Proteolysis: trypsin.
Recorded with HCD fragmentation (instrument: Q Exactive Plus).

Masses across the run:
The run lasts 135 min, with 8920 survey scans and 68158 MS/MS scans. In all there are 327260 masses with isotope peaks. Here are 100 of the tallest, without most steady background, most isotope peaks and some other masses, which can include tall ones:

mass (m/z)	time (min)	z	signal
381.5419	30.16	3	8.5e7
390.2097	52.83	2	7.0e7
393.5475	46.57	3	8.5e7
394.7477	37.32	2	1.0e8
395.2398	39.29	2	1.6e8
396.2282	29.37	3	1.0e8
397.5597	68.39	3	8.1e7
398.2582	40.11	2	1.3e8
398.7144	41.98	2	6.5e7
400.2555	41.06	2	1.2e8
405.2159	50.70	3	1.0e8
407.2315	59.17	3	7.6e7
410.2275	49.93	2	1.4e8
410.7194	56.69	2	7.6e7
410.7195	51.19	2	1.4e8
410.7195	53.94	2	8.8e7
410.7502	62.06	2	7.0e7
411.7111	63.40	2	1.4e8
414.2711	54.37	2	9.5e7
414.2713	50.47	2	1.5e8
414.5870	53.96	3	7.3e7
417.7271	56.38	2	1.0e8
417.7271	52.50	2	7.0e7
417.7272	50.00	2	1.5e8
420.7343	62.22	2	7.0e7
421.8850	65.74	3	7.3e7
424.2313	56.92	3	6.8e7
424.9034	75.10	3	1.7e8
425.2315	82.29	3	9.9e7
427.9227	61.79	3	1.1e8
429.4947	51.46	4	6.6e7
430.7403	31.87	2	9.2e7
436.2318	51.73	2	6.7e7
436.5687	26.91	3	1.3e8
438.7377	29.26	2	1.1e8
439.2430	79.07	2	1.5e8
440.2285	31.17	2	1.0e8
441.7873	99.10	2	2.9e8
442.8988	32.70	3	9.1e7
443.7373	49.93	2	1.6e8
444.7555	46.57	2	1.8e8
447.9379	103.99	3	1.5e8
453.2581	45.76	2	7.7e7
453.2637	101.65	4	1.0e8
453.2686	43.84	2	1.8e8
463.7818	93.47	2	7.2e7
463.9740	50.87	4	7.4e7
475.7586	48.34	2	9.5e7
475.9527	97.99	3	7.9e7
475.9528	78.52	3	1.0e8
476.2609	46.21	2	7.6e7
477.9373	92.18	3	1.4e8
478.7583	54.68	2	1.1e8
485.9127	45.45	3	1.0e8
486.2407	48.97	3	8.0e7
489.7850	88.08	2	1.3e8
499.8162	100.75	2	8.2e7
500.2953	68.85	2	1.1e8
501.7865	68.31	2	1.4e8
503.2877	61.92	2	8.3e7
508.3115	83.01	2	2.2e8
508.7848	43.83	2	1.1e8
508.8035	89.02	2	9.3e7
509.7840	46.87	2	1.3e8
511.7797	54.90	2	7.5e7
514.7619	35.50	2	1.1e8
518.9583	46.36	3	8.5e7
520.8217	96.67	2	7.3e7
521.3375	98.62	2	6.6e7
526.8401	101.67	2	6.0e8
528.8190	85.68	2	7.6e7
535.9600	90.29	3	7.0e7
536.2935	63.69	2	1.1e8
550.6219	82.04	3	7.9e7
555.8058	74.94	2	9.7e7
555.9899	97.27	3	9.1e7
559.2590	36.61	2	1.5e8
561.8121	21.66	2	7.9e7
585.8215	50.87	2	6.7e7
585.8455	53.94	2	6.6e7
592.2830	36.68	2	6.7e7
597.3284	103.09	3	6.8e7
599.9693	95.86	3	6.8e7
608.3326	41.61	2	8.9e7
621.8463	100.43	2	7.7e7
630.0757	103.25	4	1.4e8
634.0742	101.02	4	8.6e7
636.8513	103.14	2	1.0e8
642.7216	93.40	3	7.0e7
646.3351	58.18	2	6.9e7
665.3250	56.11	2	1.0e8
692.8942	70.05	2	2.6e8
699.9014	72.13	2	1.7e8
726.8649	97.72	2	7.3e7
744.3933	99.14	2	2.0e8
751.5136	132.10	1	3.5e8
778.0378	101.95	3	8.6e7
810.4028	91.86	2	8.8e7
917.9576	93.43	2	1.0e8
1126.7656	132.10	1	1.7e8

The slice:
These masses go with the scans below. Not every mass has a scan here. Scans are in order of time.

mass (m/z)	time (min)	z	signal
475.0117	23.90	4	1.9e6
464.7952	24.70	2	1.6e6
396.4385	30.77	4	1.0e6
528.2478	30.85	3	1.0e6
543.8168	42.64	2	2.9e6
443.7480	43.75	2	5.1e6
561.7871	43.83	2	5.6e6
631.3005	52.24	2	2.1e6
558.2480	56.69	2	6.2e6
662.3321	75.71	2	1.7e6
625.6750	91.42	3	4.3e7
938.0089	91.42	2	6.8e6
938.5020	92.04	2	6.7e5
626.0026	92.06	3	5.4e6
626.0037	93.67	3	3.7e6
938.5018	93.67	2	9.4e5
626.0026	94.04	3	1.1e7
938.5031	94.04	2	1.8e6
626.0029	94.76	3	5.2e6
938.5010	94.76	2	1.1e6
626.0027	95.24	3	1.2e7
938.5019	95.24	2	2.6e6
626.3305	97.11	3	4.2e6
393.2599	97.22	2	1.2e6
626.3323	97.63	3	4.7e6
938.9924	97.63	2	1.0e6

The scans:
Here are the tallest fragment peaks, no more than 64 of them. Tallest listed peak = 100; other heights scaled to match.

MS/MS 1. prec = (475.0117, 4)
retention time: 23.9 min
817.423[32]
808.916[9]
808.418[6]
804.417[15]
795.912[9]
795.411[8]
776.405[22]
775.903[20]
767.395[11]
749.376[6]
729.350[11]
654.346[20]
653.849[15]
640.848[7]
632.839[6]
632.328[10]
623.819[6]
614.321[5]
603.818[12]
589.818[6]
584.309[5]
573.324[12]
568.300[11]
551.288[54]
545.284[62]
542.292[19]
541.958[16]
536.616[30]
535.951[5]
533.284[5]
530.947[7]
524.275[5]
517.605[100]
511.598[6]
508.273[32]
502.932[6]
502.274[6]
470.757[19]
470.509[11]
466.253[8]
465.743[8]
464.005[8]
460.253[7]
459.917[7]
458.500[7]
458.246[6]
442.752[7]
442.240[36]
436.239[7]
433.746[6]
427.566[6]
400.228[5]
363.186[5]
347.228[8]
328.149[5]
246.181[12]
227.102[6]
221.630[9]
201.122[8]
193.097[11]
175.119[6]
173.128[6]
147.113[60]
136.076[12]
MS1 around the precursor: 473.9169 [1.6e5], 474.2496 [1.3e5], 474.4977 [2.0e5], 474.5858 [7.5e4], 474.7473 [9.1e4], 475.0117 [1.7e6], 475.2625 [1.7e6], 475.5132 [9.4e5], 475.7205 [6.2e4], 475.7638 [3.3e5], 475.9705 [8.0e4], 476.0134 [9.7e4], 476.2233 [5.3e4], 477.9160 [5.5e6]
What it could be:
#1 ERRPGETRVAATPETVK [likely, 65%]
Interpreted peaks: b14 3+ = 517.605; y1 = 147.113; b15 3+ = 551.288; b12 3+ = 442.240; b15-H2O 2+ = 817.423; b14 2+ 13C = 776.405; b14 2+ = 775.903; b12-NH3 2+ = 654.346; parent-NH3 4+ = 470.757; b12-H2O 2+ = 653.849; b11-NH3 2+ = 603.818; y2 = 246.181; y5 = 573.324; b14-NH3 2+ = 767.395; parent-H2O 4+ = 470.509; b10-NH3 2+ = 568.300; b3 2+ = 221.630; y3 = 347.228; TV internal = 201.122; y16 4+ = 442.752; TV-CO internal = 173.128; PE internal = 227.102; b16 3+ = 584.309; TPE internal = 328.149; b6 2+ = 363.186

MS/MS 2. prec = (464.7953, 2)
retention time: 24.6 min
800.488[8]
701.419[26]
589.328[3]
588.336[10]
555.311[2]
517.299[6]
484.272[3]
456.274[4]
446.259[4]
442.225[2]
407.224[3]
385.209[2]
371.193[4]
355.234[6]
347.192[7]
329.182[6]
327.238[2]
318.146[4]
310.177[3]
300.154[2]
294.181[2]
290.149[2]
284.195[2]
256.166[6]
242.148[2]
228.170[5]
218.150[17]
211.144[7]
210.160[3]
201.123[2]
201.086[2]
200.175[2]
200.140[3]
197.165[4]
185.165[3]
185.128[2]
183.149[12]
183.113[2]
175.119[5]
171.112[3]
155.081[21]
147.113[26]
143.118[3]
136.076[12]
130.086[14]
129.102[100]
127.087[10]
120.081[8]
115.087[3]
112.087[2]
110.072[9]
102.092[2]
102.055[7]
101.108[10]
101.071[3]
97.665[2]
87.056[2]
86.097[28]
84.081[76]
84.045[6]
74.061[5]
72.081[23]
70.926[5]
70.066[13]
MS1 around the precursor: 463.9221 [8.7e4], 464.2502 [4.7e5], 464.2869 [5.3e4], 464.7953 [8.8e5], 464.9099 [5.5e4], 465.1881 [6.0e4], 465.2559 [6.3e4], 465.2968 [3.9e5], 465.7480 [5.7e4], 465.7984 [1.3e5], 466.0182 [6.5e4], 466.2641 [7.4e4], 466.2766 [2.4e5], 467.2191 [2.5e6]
What it could be:
#1 KVLAAVEAK [confident, 99%]
Interpreted peaks: y1-H2O = 129.102; Imm-K-NH3 = 84.081; Imm-L/I = 86.097; y1 = 147.113; y7 = 701.419; Imm-V = 72.081; y2 = 218.150; y1-NH3 = 130.086; y6 = 588.336; a1 = 101.108; y8 = 800.488; Imm-E = 102.055; y3 = 347.192; b2-NH3 = 211.144; Imm-E-H2O = 84.045; y5 = 517.299; y3-H2O = 329.182; LAA internal = 256.166; VLAA internal = 355.234; b2 = 228.170; y4 = 446.259; AAVE internal = 371.193; b2-H2O = 210.160; y2-H2O = 200.140; a2 = 200.175; AVE internal = 300.154; y2-NH3 = 201.123; AAV internal = 242.148; VLA internal = 284.195

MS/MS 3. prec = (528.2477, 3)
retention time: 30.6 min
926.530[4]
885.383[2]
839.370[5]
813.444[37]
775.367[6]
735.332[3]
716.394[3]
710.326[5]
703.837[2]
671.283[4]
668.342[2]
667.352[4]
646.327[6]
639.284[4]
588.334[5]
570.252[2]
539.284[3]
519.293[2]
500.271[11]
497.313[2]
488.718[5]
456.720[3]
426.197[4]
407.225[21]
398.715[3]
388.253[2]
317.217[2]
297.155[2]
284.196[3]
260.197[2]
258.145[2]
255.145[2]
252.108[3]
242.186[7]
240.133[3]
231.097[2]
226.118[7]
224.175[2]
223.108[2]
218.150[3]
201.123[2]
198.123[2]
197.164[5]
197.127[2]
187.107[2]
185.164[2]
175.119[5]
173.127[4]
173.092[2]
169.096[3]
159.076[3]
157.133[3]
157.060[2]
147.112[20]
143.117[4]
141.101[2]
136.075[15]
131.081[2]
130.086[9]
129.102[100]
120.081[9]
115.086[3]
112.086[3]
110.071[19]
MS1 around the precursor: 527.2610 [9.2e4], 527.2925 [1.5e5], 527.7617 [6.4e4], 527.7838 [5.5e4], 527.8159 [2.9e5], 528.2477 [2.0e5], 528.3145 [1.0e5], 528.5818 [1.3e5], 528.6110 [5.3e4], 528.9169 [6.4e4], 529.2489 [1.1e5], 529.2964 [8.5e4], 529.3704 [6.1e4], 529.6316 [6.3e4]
What it could be:
#1 IKDSYHESGFM(+15.99)PR [confident, 99%]
Interpreted peaks: Imm-H = 110.071; Imm-Y = 136.075; Imm-F = 120.081; b2 = 242.186; y6-CH4SO = 646.327; y7-CH4SO = 775.367; y7 = 839.370; y1 = 175.119; y6 = 710.326; y8 2+ = 488.718; y11 2+ = 671.283; y11-CH4SO 2+ = 639.284; y8-CH4SO 2+ = 456.720; Imm-R-NH3 = 112.086; y12 2+ = 735.332; y2-NH3 = 255.145; y9 2+ = 570.252; b2-H2O = 224.175

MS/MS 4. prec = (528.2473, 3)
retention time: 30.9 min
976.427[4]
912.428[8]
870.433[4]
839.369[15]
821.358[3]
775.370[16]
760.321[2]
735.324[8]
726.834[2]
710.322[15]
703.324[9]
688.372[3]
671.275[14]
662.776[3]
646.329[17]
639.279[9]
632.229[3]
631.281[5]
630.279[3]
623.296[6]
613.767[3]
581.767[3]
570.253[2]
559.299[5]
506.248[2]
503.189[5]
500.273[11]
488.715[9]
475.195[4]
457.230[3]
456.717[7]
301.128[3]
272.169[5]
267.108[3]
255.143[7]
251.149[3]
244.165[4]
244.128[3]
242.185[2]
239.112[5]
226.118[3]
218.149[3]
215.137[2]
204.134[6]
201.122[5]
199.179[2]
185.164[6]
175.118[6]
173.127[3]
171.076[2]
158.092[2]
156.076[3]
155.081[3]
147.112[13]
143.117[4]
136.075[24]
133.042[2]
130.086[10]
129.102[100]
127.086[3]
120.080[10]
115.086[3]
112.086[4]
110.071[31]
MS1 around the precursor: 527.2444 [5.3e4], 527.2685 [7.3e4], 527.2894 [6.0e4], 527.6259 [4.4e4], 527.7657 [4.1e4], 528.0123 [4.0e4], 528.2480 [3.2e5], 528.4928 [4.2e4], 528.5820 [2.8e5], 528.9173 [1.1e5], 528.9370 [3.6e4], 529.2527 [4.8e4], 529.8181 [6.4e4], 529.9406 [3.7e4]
The same precursor as scan 3 and at about the same time. Recurring here: that scan's b2, y1, y6, y7, y8 2+, y9 2+, y11 2+ and y12 2+.
What it could be:
#1 IKDSYHESGFM(+15.99)PR [confident, 99%]
Interpreted peaks: Imm-H = 110.071; Imm-Y = 136.075; y6-CH4SO = 646.329; y7-CH4SO = 775.370; y6 = 710.322; y7 = 839.369; y11 2+ = 671.275; Imm-F = 120.080; y12-CH4SO 2+ = 703.324; y11-CH4SO 2+ = 639.279; y8 2+ = 488.715; y8-CH4SO = 912.428; y12 2+ = 735.324; y2-NH3 = 255.143; y8-CH4SO 2+ = 456.717; y1 = 175.118; y5 = 623.296; DSYH internal = 503.189; y5-CH4SO = 559.299; y2 = 272.169; y8 = 976.427; Imm-R-NH3 = 112.086; y11-NH3 2+ = 662.776; y10 2+ = 613.767; y7-H2O = 821.358; y10-CH4SO 2+ = 581.767; b2 = 242.185; y9 2+ = 570.253; y1-NH3 = 158.092

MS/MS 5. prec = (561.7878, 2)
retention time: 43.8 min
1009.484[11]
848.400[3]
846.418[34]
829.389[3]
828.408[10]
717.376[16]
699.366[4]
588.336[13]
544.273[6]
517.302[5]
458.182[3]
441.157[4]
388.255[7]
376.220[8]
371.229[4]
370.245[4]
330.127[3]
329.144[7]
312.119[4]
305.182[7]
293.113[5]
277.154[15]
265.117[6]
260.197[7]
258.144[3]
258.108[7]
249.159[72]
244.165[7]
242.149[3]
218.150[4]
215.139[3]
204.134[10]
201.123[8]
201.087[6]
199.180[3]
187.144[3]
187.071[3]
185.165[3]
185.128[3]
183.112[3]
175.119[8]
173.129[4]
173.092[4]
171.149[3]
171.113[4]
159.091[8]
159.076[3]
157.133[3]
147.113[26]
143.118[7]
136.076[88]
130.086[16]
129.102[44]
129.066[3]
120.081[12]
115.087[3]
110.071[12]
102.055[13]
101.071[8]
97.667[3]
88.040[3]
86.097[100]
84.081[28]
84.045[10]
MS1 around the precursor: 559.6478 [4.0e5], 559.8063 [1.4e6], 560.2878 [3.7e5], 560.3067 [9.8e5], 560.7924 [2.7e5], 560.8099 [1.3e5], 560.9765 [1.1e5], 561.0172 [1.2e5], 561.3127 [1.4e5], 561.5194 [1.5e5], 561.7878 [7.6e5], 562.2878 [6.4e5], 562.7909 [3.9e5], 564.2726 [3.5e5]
What it could be:
#1 LYEEAEQLK [confident, 99%]
Interpreted peaks: Imm-L/I = 86.097; Imm-Y = 136.076; a2 = 249.159; y1-H2O = 129.102; y7 = 846.418; Imm-K-NH3 = 84.081; y1 = 147.113; y1-NH3 = 130.086; y6 = 717.376; b2 = 277.154; Imm-E = 102.055; y5 = 588.336; y8 = 1009.484; y7-H2O = 828.408; Imm-E-H2O = 84.045; Imm-Q = 101.071; EQ internal = 258.108; y2 = 260.197; AEQ internal = 329.144; y3 = 388.255; EA internal = 201.087; YE-CO internal = 265.117; YE internal = 293.113; y4 = 517.302; y6-H2O = 699.366; y3-H2O = 370.245; EEA-H2O internal = 312.119; y3-NH3 = 371.229; EA-CO internal = 173.092; y7-NH3 = 829.389; EEA internal = 330.127; QL internal = 242.149

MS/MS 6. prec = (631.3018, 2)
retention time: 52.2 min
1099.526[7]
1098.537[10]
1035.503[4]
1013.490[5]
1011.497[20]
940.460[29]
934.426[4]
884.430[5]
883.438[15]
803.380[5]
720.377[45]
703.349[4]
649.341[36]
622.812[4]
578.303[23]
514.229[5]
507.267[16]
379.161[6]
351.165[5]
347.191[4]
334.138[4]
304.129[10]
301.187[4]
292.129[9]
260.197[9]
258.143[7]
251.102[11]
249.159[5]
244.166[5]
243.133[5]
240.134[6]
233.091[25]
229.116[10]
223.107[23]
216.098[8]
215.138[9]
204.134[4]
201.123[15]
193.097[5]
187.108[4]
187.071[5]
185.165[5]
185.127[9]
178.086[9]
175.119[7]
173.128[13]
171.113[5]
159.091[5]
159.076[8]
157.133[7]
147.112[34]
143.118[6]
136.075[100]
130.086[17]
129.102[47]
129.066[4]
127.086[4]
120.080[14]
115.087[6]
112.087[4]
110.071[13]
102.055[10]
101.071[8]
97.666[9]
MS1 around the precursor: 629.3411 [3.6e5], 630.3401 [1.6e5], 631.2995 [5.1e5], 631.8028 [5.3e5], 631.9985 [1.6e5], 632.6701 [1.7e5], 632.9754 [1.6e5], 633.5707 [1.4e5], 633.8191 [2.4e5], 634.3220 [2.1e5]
What it could be:
#1 YSAGYAAAGQRF [confident, 99%]
Interpreted peaks: Imm-Y = 136.075; y7 = 720.377; y6 = 649.341; y9 = 940.460; b2-H2O = 233.091; y5 = 578.303; a2 = 223.107; y10 = 1011.497; y4 = 507.267; y8 = 883.438; Imm-F = 120.080; b2 = 251.102; b3-H2O = 304.129; y11 = 1098.537; AGY internal = 292.129; SA internal = 159.076; SAG internal = 216.098; Imm-Q = 101.071; b4 = 379.161; a4 = 351.165; Imm-R-NH3 = 112.087; AG internal = 129.066; y7-NH3 = 703.349

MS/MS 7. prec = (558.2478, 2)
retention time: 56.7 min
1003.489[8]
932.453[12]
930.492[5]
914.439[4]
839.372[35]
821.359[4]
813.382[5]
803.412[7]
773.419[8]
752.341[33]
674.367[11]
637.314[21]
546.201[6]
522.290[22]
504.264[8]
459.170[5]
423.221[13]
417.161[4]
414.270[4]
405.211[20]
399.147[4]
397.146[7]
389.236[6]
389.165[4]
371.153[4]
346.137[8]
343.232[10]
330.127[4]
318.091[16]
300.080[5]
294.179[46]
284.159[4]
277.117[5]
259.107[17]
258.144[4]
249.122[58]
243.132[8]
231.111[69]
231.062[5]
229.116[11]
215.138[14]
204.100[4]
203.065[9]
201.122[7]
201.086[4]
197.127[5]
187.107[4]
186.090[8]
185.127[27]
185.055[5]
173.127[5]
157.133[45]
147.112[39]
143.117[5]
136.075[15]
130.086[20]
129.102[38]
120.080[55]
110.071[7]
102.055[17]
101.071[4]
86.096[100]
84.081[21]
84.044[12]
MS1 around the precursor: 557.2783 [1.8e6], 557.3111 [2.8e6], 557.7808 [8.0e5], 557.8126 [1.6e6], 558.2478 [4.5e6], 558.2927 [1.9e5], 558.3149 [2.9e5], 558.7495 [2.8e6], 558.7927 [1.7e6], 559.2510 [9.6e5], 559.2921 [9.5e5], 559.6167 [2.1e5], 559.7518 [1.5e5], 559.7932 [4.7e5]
What it could be:
#1 EFSN(+0.98)DVEFK [confident, 99%]
Interpreted peaks: a2 = 249.122; Imm-F = 120.080; y2 = 294.179; y1 = 147.112; y1-H2O = 129.102; y7 = 839.372; y6 = 752.341; y4 = 522.290; y5 = 637.314; Imm-K-NH3 = 84.081; y1-NH3 = 130.086; y3-H2O = 405.211; b2-H2O = 259.107; a1 = 102.055; SN(+0.98)D internal = 318.091; y3 = 423.221; Imm-E-H2O = 84.044; VE internal = 229.116; SN(+0.98) internal = 203.065; b3-H2O = 346.137; VE-CO internal = 201.122; SN(+0.98)D-H2O internal = 300.080; b2 = 277.117; N(+0.98)D internal = 231.062; N(+0.98)DVE internal = 459.170; SN(+0.98)-H2O internal = 185.055; N(+0.98)DV internal = 330.127; y7-H2O = 821.359; SN(+0.98)DV internal = 417.161

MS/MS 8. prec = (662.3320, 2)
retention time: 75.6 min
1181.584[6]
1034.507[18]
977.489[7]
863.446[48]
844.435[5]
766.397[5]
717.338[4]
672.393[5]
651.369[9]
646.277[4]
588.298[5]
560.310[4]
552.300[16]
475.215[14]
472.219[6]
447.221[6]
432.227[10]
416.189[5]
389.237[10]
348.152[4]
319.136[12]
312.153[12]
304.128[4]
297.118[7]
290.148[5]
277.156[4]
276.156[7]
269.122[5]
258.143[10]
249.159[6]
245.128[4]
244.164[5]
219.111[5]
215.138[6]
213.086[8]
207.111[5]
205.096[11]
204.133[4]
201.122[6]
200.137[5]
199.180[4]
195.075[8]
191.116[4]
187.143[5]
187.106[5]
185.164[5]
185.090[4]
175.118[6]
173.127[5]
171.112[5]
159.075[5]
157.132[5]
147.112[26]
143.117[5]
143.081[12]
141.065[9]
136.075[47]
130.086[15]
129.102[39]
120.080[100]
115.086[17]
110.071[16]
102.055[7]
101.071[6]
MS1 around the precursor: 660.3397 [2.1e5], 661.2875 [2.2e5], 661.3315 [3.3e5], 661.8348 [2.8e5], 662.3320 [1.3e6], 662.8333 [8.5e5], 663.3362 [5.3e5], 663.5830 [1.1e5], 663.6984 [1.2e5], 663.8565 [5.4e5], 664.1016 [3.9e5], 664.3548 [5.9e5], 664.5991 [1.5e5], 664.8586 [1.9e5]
What it could be:
#1 AAFGNPDVYIEK [confident, 99%]
Interpreted peaks: Imm-F = 120.080; y7 = 863.446; Imm-Y = 136.075; y1-H2O = 129.102; y1 = 147.112; y9 = 1034.507; a2 = 115.086; y4 = 552.300; y1-NH3 = 130.086; PDVY internal = 475.215; b2 = 143.081; FGN internal = 319.136; PDV internal = 312.153; FG internal = 205.096; y2-H2O = 258.143; y7 2+ = 432.227; y3 = 389.237; y5 = 651.369; PD internal = 213.086; y2 = 276.156; y8 = 977.489; Imm-E = 102.055; y10 = 1181.584; PDVYI internal = 588.298; FGNP internal = 416.189; GNP internal = 269.122; y6 = 766.397; b3 = 290.148; AF internal = 219.111; AF-CO internal = 191.116; PD-CO internal = 185.090; PDVYIE internal = 717.338

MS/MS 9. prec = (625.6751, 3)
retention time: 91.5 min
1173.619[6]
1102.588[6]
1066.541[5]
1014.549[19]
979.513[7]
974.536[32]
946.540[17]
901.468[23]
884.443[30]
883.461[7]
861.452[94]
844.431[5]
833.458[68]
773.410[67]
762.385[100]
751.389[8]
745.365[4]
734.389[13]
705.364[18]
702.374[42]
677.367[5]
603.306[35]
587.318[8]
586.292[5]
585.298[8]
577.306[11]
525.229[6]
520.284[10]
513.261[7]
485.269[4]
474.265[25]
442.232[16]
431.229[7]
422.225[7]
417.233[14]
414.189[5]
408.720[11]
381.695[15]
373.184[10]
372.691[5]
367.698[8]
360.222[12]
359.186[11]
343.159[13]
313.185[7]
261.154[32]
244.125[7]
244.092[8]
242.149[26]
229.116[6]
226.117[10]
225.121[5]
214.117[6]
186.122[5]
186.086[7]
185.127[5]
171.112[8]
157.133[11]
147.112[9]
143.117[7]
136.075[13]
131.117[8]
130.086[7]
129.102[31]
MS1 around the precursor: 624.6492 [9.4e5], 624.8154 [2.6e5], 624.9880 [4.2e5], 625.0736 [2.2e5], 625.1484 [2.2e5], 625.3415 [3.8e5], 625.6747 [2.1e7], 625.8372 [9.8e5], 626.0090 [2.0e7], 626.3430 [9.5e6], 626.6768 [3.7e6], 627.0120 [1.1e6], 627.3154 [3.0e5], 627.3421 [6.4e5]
What it could be:
#1 SRYLGQGVLQAVENVNK [confident, 99%]
Interpreted peaks: b7 = 762.385; b8 = 861.452; a8 = 833.458; y7 = 773.410; y6 = 702.374; y5 = 603.306; y2 = 261.154; b9 = 974.536; y1-H2O = 129.102; y8-NH3 = 884.443; LQ internal = 242.149; y4 = 474.265; y8 = 901.468; y9 = 1014.549; b6 = 705.364; a9 = 946.540; y8-H2O 2+ = 442.232; b7 2+ = 381.695; Imm-Y = 136.075; a7 = 734.389; VEN internal = 343.159; y3 = 360.222; b5 = 577.306; b4 = 520.284; b7-NH3 2+ = 373.184; y1 = 147.112; b11 2+ = 587.318; EN internal = 244.092; y5-H2O = 585.298; LG internal = 171.112; LQA internal = 313.185; y1-NH3 = 130.086; b8-H2O 2+ = 422.225; GQ internal = 186.086; b8 2+ = 431.229; y8-H2O = 883.461; LG-CO internal = 143.117; y2-NH3 = 244.125; b10 = 1102.588; NV internal = 214.117; VE internal = 229.116; NV-CO internal = 186.122; a6 = 677.367; b8-NH3 = 844.431; b7-H2O 2+ = 372.691; b7-NH3 = 745.365

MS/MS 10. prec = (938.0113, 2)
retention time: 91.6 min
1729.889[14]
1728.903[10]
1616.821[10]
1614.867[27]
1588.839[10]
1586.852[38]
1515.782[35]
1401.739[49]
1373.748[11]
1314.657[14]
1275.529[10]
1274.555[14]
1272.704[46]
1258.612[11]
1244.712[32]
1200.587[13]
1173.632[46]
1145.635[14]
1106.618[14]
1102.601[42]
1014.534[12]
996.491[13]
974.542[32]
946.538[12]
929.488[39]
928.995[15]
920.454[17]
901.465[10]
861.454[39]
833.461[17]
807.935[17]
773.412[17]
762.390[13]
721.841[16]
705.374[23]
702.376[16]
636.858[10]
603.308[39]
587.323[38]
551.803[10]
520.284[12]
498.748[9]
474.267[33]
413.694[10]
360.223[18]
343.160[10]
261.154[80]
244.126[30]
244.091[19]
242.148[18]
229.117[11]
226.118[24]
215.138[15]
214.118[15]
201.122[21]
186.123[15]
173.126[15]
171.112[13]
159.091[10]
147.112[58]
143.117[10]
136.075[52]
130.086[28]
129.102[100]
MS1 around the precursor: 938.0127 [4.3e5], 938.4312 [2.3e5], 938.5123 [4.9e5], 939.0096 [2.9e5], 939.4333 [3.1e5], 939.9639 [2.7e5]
Same neutral mass as scan 9, in a different charge state and at about the same time. The peaks in common include scan 9's y1, y2, y3, y4, y5, y6, y7 and y8.
What it could be:
#1 SRYLGQGVLQAVENVNK [confident, 99%]
Interpreted peaks: y1-H2O = 129.102; y2 = 261.154; y1 = 147.112; Imm-Y = 136.075; b13 = 1401.739; b12 = 1272.704; b11 = 1173.632; b10 = 1102.601; parent-NH3 2+ = 929.488; y5 = 603.308; b8 = 861.454; b11 2+ = 587.323; a15 = 1586.852; b14 = 1515.782; y4 = 474.267; b9 = 974.542; a12 = 1244.712; y2-NH3 = 244.126; y1-NH3 = 130.086; b15 = 1614.867; b6 = 705.374; VE-CO internal = 201.122; EN internal = 244.091; y3 = 360.223; LQ internal = 242.148; b15 2+ = 807.935; y7 = 773.412; a8 = 833.461; y6 = 702.376; NV-CO internal = 186.123; NV internal = 214.118; parent-H2O 2+ = 928.995; a11 = 1145.635; LG internal = 171.112; b7 = 762.390; a9 = 946.538; b4 = 520.284; a13 = 1373.748; VE internal = 229.117; b16 = 1728.903; VEN internal = 343.160; LG-CO internal = 143.117; y8 = 901.465; b10 2+ = 551.803; b12 2+ = 636.858

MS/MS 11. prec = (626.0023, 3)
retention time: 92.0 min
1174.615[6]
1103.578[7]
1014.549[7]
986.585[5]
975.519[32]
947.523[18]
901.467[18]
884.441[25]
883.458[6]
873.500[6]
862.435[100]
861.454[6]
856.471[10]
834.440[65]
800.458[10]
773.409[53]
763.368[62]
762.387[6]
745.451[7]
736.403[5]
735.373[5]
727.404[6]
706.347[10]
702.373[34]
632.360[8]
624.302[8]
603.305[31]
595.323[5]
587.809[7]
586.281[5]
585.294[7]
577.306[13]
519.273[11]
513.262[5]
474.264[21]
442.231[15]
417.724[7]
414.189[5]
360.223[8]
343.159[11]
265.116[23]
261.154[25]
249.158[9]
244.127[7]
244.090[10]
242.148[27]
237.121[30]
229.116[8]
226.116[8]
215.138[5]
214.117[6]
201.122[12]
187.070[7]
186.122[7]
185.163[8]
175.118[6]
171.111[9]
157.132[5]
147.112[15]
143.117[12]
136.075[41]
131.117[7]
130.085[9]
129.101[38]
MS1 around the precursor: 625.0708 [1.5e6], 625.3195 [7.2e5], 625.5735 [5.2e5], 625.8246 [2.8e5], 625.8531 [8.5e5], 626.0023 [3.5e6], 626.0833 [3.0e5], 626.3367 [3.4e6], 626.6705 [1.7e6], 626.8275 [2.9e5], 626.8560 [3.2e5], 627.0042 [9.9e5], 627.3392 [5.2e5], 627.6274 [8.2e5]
Against scan 10, this peptide measures about 0.98 Da heavier. Recurring here: that scan's y1, y2, y3, y4, y5, y6, y7 and y8. Shifted by that mass: scan 10's b6 to 706.347, b7 to 763.368, b8 to 862.435, b9 to 975.519, b10 to 1103.578.
What it could be:
#1 SRYLGQ(+0.98)GVLQAVENVNK [confident, 99%]
Interpreted peaks: b8 = 862.435; a8 = 834.440; b7 = 763.368; y7 = 773.409; Imm-Y = 136.075; y1-H2O = 129.101; y6 = 702.373; b9 = 975.519; y5 = 603.305; LQ internal = 242.148; y2 = 261.154; y8-NH3 = 884.441; y4 = 474.264; y8 = 901.467; a9 = 947.523; y1 = 147.112; y8-H2O 2+ = 442.231; b5 = 577.306; LG-CO internal = 143.117; VE-CO internal = 201.122; VEN internal = 343.159; b6 = 706.347; EN internal = 244.090; y1-NH3 = 130.085; LG internal = 171.111; VE internal = 229.116; y3 = 360.223; NV-CO internal = 186.122; y2-NH3 = 244.127; y9 = 1014.549; b10 = 1103.578; b11 2+ = 587.809; GQ(+0.98) internal = 187.070; y5-H2O = 585.294; y8-H2O = 883.458; NV internal = 214.117; b11 = 1174.615; y5-NH3 = 586.281; a7 = 735.373

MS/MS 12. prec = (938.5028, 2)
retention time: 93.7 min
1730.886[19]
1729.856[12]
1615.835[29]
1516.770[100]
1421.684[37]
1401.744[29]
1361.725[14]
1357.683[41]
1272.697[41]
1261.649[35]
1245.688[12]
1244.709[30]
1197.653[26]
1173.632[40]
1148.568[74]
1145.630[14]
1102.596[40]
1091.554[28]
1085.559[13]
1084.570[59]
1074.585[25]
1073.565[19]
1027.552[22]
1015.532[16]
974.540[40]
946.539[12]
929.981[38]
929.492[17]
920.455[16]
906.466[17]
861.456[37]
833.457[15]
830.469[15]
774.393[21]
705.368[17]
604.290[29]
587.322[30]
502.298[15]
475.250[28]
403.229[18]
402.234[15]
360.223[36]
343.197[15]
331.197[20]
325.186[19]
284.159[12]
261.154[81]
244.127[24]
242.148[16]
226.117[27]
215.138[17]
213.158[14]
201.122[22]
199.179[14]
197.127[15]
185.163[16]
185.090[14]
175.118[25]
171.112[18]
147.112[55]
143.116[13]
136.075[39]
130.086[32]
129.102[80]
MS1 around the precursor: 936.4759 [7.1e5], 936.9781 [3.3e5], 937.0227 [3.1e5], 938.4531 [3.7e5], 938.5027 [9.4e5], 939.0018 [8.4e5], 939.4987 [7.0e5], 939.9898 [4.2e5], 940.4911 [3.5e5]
Same neutral mass as scan 11, in a different charge state, but 2 min later. A modification may sit on another residue here, which would move the fragments between the two sites. Recurring here: that scan's y1, y2 and y3.
What it could be:
#1 SRYLGQGVLQAVEN(+0.98)VNK [confident, 99%]
Interpreted peaks: b14 = 1516.770; y2 = 261.154; y1-H2O = 129.102; y1 = 147.112; b12 = 1272.697; b11 = 1173.632; b9 = 974.540; b10 = 1102.596; Imm-Y = 136.075; parent-NH3 2+ = 929.981; b8 = 861.456; y3 = 360.223; y1-NH3 = 130.086; b11 2+ = 587.322; a12 = 1244.709; y5 = 604.290; b13 = 1401.744; b15 = 1615.835; y4 = 475.250; y2-NH3 = 244.127; y7 = 774.393; LG internal = 171.112; b6 = 705.368; parent-H2O 2+ = 929.492; y9 = 1015.532; LQ internal = 242.148; VL-CO internal = 185.163; y3-NH3 = 343.197; a8 = 833.457; VL internal = 213.158; LG-CO internal = 143.116; b10-NH3 = 1085.559; a9 = 946.539

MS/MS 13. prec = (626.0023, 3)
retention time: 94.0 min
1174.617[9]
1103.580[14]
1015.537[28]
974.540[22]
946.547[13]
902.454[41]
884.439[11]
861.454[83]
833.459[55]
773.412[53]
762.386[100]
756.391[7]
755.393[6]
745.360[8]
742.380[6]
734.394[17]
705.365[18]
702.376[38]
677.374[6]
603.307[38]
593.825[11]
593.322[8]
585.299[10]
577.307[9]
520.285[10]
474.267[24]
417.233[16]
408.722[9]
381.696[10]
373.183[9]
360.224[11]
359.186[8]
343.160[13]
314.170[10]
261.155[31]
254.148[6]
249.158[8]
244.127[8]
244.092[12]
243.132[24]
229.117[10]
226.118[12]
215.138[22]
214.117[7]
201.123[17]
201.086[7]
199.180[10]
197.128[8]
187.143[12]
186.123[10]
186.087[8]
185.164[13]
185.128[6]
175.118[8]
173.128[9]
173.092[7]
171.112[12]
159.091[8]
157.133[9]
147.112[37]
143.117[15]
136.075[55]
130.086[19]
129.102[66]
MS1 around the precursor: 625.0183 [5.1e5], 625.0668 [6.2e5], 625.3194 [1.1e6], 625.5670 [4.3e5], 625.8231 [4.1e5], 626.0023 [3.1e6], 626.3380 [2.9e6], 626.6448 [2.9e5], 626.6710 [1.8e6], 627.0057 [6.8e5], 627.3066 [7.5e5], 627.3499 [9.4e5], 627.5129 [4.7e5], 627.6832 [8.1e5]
The same precursor as scan 11, but 2 min later. A modification may sit on another residue here, which would move the fragments between the two sites. Recurring here: scan 11's b11, y1, y2, y3, y4, y5, y6 and y7.
What it could be:
#1 SRYLGQGVLQ(+0.98)AVENVNK [confident, 99%]
Interpreted peaks: b7 = 762.386; b8 = 861.454; y1-H2O = 129.102; Imm-Y = 136.075; a8 = 833.459; y7 = 773.412; y8 = 902.454; y5 = 603.307; y6 = 702.376; y1 = 147.112; y2 = 261.155; y9 = 1015.537; y4 = 474.267; LQ(+0.98) internal = 243.132; LQ(+0.98)-CO internal = 215.138; b9 = 974.540; y1-NH3 = 130.086; b6 = 705.365; a7 = 734.394; VE-CO internal = 201.123; LG-CO internal = 143.117; b10 = 1103.580; a9 = 946.547; VEN internal = 343.160; EN internal = 244.092; LG internal = 171.112; y8-H2O = 884.439; y3 = 360.224; b4 = 520.285; b7 2+ = 381.696; y5-H2O = 585.299; VE internal = 229.117; NV-CO internal = 186.123; LQ(+0.98)A internal = 314.170; b11 = 1174.617; b7-NH3 2+ = 373.183; b5 = 577.307; y2-NH3 = 244.127; GQ internal = 186.087; b7-NH3 = 745.360; Q(+0.98)A internal = 201.086; Q(+0.98)A-CO internal = 173.092; y7-NH3 = 756.391; NV internal = 214.117; a6 = 677.374

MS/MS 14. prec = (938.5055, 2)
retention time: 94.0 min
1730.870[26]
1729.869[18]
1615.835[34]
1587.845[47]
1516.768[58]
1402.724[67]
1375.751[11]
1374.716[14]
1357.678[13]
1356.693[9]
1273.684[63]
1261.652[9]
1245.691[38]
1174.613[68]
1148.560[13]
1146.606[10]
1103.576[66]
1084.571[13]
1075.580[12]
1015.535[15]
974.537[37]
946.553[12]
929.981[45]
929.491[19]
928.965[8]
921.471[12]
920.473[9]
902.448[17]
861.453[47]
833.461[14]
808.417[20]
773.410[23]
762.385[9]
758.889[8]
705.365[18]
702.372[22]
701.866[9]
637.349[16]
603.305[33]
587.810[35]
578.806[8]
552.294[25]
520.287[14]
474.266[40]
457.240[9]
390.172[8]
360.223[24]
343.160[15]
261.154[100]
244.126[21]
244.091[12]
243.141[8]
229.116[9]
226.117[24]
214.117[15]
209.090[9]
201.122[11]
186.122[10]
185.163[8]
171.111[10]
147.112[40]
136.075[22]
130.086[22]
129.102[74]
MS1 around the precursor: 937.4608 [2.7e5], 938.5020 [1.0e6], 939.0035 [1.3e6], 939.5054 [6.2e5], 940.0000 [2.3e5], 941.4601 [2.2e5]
The same precursor as scan 12 and at about the same time. A modification may sit on another residue here, which would move the fragments between the two sites. Shared peaks include that scan's b8, b9, b14, b15, y1, y2, y3 and y9.
What it could be:
#1 SRYLGQGVLQ(+0.98)AVENVNK [probable, 90%]
Interpreted peaks: y2 = 261.154; y1-H2O = 129.102; b11 = 1174.613; b13 = 1402.724; b10 = 1103.576; b12 = 1273.684; b14 = 1516.768; b8 = 861.453; a15 = 1587.845; parent-NH3 2+ = 929.981; y4 = 474.266; y1 = 147.112; a12 = 1245.691; b9 = 974.537; b11 2+ = 587.810; b15 = 1615.835; y5 = 603.305; b16 13C = 1730.870; b10 2+ = 552.294; y3 = 360.223; y7 = 773.410; Imm-Y = 136.075; y1-NH3 = 130.086; y6 = 702.372; y2-NH3 = 244.126; b15 2+ = 808.417; parent-H2O 2+ = 929.491; b6 = 705.365; b16 = 1729.869; y8 = 902.448; b12 2+ = 637.349; y9 = 1015.535; VEN internal = 343.160; NV internal = 214.117; b4 = 520.287; a8 = 833.461; EN internal = 244.091; a10 = 1075.580; VE-CO internal = 201.122; NV-CO internal = 186.122; LG internal = 171.111; y13 = 1356.693; b13 2+ = 701.866; b7 = 762.385; y4-NH3 = 457.240; VE internal = 229.116; b3-NH3 = 390.172; b11-H2O 2+ = 578.806; b14 2+ = 758.889

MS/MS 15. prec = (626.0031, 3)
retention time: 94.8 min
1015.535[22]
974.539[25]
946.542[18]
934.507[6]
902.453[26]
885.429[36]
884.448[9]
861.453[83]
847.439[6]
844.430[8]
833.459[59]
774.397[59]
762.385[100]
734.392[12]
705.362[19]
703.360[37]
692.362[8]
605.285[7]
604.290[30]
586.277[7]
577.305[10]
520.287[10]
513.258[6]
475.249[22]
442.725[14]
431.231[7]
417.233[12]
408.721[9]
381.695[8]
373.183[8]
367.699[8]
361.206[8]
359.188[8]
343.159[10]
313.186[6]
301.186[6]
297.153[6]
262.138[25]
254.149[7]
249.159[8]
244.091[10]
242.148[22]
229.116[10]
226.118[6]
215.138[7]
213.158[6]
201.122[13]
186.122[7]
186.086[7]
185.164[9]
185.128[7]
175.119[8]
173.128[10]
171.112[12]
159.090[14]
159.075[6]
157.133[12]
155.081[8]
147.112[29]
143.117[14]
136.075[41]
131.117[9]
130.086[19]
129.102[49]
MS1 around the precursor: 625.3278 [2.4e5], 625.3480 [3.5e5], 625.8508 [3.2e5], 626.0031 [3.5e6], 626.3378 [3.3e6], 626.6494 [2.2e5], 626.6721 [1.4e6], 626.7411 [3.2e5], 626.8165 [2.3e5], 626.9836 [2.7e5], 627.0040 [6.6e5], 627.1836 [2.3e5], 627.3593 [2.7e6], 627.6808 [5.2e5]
Same precursor as scan 13. A modification may sit on another residue here, which would move the fragments between the two sites. The peaks in common include that scan's b6, b7, b7 2+, b8, b9, y1, y8 and y9.
What it could be:
#1 SRYLGQGVLQAVENVN(+0.98)K [confident, 99%]
Interpreted peaks: b7 = 762.385; b8 = 861.453; y7 = 774.397; a8 = 833.459; y1-H2O = 129.102; Imm-Y = 136.075; y6 = 703.360; y8-NH3 = 885.429; y5 = 604.290; y1 = 147.112; y8 = 902.453; b9 = 974.539; y2 = 262.138; LQ internal = 242.148; y4 = 475.249; y9 = 1015.535; y1-NH3 = 130.086; b6 = 705.362; a9 = 946.542; y8-H2O 2+ = 442.725; LG-CO internal = 143.117; VE-CO internal = 201.122; a7 = 734.392; LG internal = 171.112; b4 = 520.287; VEN internal = 343.159; b5 = 577.305; EN internal = 244.091; VE internal = 229.116; VL-CO internal = 185.164; y8-H2O = 884.448; b7 2+ = 381.695; y3 = 361.206; b13-H2O 2+ = 692.362; b8-NH3 = 844.430; b7-NH3 2+ = 373.183; y5-H2O = 586.277; GQ internal = 186.086; b8 2+ = 431.231; VL internal = 213.158; LQA internal = 313.186

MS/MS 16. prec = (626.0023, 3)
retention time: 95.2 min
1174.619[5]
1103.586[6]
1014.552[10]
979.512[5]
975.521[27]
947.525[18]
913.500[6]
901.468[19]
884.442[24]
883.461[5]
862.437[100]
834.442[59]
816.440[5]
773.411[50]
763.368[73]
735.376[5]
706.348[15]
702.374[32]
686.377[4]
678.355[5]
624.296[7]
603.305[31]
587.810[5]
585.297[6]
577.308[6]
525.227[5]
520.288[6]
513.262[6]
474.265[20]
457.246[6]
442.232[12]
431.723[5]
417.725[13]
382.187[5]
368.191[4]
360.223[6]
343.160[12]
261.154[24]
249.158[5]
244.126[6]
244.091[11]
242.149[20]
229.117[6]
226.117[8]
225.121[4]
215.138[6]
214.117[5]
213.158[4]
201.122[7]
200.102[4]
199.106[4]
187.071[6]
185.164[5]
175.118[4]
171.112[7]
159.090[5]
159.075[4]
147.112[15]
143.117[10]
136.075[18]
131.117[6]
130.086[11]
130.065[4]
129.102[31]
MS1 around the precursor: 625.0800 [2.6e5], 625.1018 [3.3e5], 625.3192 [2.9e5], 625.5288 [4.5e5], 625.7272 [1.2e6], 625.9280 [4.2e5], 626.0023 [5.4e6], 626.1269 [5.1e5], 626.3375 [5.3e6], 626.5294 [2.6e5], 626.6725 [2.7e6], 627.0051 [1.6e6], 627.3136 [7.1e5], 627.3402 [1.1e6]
The same precursor as scan 11, but 3 min later. The peaks in common include scan 11's y2, y3, y4, y5, y6, y7, y8 and y9.
What it could be:
#1 SRYLGQ(+0.98)GVLQAVENVNK [confident, 99%]
Interpreted peaks: b8 = 862.437; b7 = 763.368; a8 = 834.442; y7 = 773.411; y6 = 702.374; y1-H2O = 129.102; y5 = 603.305; b9 = 975.521; y2 = 261.154; y8-NH3 = 884.442; y4 = 474.265; LQ internal = 242.149; y8 = 901.468; Imm-Y = 136.075; a9 = 947.525; b6 = 706.348; y1 = 147.112; y8-H2O 2+ = 442.232; VEN internal = 343.160; EN internal = 244.091; y1-NH3 = 130.086; LG-CO internal = 143.117; y9 = 1014.552; LG internal = 171.112; VE-CO internal = 201.122; y3 = 360.223; y2-NH3 = 244.126; b5 = 577.308; b10 = 1103.586; VE internal = 229.117; b4 = 520.288; y5-H2O = 585.297; GQ(+0.98) internal = 187.071; b8 2+ = 431.723; y8-H2O = 883.461; a7 = 735.376; VL-CO internal = 185.164; b11 = 1174.619; NV internal = 214.117; b11 2+ = 587.810; b7 2+ = 382.187; a6 = 678.355; VL internal = 213.158; GQ(+0.98)-CO internal = 159.075; QA internal = 200.102

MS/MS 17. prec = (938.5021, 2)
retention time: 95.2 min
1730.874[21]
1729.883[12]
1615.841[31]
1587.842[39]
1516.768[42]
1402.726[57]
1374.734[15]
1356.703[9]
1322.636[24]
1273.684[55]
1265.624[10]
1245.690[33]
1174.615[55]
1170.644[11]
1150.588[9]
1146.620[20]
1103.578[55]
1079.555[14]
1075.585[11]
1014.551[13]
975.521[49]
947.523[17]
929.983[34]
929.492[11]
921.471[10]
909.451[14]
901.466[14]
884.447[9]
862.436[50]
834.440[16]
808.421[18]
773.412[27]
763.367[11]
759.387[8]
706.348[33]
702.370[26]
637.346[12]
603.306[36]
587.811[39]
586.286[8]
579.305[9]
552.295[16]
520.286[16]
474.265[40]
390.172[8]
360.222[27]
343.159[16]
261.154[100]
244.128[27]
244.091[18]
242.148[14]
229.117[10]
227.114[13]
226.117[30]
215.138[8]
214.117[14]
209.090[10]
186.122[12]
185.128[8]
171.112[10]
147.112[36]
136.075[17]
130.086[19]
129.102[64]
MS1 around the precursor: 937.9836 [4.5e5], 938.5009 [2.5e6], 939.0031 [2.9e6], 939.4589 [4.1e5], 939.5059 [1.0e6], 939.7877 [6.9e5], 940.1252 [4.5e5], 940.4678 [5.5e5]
Same precursor as scan 12, but 2 min later. A modification may sit on another residue here, which would move the fragments between the two sites. Recurring here: that scan's b14, b15, y1, y2 and y3.
What it could be:
#1 SRYLGQ(+0.98)GVLQAVENVNK [confident, 98%]
Interpreted peaks: y2 = 261.154; y1-H2O = 129.102; b13 = 1402.726; b10 = 1103.578; b11 = 1174.615; b12 = 1273.684; b8 = 862.436; b9 = 975.521; b14 = 1516.768; y4 = 474.265; a15 = 1587.842; b11 2+ = 587.811; y1 = 147.112; y5 = 603.306; parent-NH3 2+ = 929.983; a12 = 1245.690; b6 = 706.348; b15 = 1615.841; y3 = 360.222; y2-NH3 = 244.128; y7 = 773.412; y6 = 702.370; b16 13C = 1730.874; a11 = 1146.620; y1-NH3 = 130.086; EN internal = 244.091; b15 2+ = 808.421; a9 = 947.523; Imm-Y = 136.075; a8 = 834.440; b10 2+ = 552.295; b4 = 520.286; VEN internal = 343.159; a13 = 1374.734; LQ internal = 242.148; NV internal = 214.117; y8 = 901.466; b2-NH3 = 227.114; y9 = 1014.551; b16 = 1729.883; b12 2+ = 637.346; NV-CO internal = 186.122; b7 = 763.367; a10 = 1075.585; y11 = 1170.644; parent-H2O 2+ = 929.492; LG internal = 171.112; VE internal = 229.117; y13 = 1356.703; y8-NH3 = 884.447; y5-NH3 = 586.286; b3-NH3 = 390.172

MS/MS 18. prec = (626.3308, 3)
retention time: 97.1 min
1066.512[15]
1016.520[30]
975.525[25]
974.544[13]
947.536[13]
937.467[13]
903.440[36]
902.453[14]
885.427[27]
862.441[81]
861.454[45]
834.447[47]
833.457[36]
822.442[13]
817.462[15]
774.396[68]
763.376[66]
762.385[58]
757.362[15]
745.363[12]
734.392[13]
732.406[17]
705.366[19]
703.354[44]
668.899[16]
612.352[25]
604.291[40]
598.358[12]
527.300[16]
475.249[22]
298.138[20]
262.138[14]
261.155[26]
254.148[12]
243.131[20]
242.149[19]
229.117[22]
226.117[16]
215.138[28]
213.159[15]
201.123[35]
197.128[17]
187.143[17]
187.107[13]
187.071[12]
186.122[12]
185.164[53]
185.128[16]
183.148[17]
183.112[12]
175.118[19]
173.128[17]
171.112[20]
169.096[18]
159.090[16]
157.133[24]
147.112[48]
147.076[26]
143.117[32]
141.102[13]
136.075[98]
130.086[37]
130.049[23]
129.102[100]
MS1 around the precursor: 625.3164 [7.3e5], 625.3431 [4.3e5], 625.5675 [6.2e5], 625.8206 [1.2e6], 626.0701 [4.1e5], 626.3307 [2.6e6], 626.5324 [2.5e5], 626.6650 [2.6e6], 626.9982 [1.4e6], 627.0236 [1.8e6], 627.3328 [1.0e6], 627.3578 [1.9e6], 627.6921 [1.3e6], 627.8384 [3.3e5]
Against scan 14, the neutral mass is about 0.97 Da heavier. Recurring here: scan 14's b6, b7, b8, b9 and y1. Moved by the same mass: scan 14's y4 to 475.249, y5 to 604.291, y6 to 703.354, y7 to 774.396, y8 to 903.440.
What it could be:
#1 SRYLGQGVLQ(+0.98)AVENVN(+0.98)K [likely, 75%]
#2 SRYLGQGVLQ(+0.98)AVEN(+0.98)VNK [unlikely, 25%]
Interpreted peaks under the best match: y1-H2O = 129.102; Imm-Y = 136.075; y7 = 774.396; b7 = 762.385; y1 = 147.112; b8 = 861.454; y6 = 703.354; y5 = 604.291; y1-NH3 = 130.086; y8 = 903.440; a8 = 833.457; y9 = 1016.520; y8-H2O = 885.427; y4 = 475.249; b6 = 705.366; y7-NH3 = 757.362; y2 = 262.138; b9 = 974.544; a7 = 734.392; b7-NH3 = 745.363

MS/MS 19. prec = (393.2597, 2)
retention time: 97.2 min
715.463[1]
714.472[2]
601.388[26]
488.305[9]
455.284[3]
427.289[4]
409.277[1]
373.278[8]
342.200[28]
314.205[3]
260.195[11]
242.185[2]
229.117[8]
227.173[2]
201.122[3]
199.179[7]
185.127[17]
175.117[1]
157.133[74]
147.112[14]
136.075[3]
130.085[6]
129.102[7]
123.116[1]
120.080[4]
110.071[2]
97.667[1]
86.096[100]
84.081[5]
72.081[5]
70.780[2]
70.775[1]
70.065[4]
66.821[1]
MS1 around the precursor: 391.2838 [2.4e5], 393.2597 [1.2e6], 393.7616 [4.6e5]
What it could be:
#1 ALLN(+0.98)LIK [unlikely, 30%]
#2 ALIN(+0.98)IIK [unlikely, 30%]
#3 ALIN(+0.98)LLK [unlikely, 30%]
Interpreted peaks under the best match: Imm-L/I = 86.096; a2 = 157.133; LLN(+0.98) internal = 342.200; y5 = 601.388; b2 = 185.127; y1 = 147.112; y2 = 260.195; y4 = 488.305; y3 = 373.278; LN(+0.98) internal = 229.117; y1-H2O = 129.102; LL-CO internal = 199.179; y1-NH3 = 130.085; Imm-K-NH3 = 84.081; LLN(+0.98)L internal = 455.284; LN(+0.98)-CO internal = 201.122; y6 = 714.472; LL internal = 227.173; y2-H2O = 242.185

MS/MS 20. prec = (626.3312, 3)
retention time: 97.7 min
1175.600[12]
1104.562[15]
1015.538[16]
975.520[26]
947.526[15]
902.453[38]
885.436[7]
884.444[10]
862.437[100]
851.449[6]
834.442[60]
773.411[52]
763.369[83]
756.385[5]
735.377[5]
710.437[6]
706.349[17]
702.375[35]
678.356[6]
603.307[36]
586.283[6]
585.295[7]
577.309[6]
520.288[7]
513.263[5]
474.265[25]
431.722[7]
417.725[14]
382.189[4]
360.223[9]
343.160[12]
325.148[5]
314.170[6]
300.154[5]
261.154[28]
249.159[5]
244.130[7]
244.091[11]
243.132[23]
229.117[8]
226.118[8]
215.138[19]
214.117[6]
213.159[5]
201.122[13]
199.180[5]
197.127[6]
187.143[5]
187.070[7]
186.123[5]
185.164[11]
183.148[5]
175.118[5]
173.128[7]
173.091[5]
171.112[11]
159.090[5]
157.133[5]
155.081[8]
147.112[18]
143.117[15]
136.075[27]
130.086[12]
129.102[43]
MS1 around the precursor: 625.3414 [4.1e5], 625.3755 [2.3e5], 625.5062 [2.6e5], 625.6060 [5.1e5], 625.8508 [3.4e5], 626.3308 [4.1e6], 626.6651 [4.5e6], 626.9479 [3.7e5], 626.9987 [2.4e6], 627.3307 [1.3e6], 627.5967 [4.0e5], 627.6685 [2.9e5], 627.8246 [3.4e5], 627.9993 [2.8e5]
Against scan 14, the neutral mass is about 0.98 Da heavier. Shared peaks include scan 14's y2, y3, y4, y5, y6, y7, y8 and y9. Shifted by that mass: that scan's b6 to 706.349, b7 to 763.369, b8 to 862.437, b9 to 975.520, b10 to 1104.562.
What it could be:
#1 SRYLGQ(+0.98)GVLQ(+0.98)AVENVNK [confident, 99%]
Interpreted peaks: b8 = 862.437; b7 = 763.369; a8 = 834.442; y7 = 773.411; y1-H2O = 129.102; y8 = 902.453; y5 = 603.307; y6 = 702.375; y2 = 261.154; Imm-Y = 136.075; b9 = 975.520; y4 = 474.265; LQ(+0.98) internal = 243.132; LQ(+0.98)-CO internal = 215.138; y1 = 147.112; b6 = 706.349; y9 = 1015.538; b10 = 1104.562; LG-CO internal = 143.117; a9 = 947.526; VE-CO internal = 201.122; VEN internal = 343.160; y1-NH3 = 130.086; b11 = 1175.600; EN internal = 244.091; LG internal = 171.112; VL-CO internal = 185.164; y8-H2O = 884.444; y3 = 360.223; VE internal = 229.117; y5-H2O = 585.295; b4 = 520.288; b8 2+ = 431.722; GQ(+0.98) internal = 187.070; y2-NH3 = 244.130; y5-NH3 = 586.283; b5 = 577.309; a6 = 678.356; NV internal = 214.117; LQ(+0.98)A internal = 314.170; a7 = 735.377; NV-CO internal = 186.123; LGQ(+0.98) internal = 300.154; VL internal = 213.159; VEN-H2O internal = 325.148; y7-NH3 = 756.385; b7 2+ = 382.189

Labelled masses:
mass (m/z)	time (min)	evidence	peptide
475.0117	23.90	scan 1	ERRPGETRVAATPETVK (uncertain)
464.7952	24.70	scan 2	KVLAAVEAK
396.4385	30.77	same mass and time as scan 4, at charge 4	IKDSYHESGFM(+15.99)PR
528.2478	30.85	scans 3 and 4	IKDSYHESGFM(+15.99)PR
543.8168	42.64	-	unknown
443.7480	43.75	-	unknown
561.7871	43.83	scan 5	LYEEAEQLK
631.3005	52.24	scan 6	YSAGYAAAGQRF
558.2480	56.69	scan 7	EFSN(+0.98)DVEFK
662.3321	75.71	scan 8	AAFGNPDVYIEK
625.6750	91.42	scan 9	SRYLGQGVLQAVENVNK
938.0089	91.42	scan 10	SRYLGQGVLQAVENVNK
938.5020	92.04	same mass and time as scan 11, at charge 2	SRYLGQ(+0.98)GVLQAVENVNK
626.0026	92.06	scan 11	SRYLGQ(+0.98)GVLQAVENVNK
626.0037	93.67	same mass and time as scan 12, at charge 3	SRYLGQGVLQAVEN(+0.98)VNK
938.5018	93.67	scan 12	SRYLGQGVLQAVEN(+0.98)VNK
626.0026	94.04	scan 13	SRYLGQGVLQ(+0.98)AVENVNK
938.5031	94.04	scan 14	SRYLGQGVLQ(+0.98)AVENVNK
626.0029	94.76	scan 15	SRYLGQGVLQAVENVN(+0.98)K
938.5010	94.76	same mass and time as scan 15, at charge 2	SRYLGQGVLQAVENVN(+0.98)K
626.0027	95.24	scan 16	SRYLGQ(+0.98)GVLQAVENVNK
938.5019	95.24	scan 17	SRYLGQ(+0.98)GVLQAVENVNK
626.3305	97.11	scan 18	SRYLGQGVLQ(+0.98)AVENVN(+0.98)K (site uncertain)
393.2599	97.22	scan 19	ALLN(+0.98)LIK (I or L uncertain)
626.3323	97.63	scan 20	SRYLGQ(+0.98)GVLQ(+0.98)AVENVNK
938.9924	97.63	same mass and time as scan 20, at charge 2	SRYLGQ(+0.98)GVLQ(+0.98)AVENVNK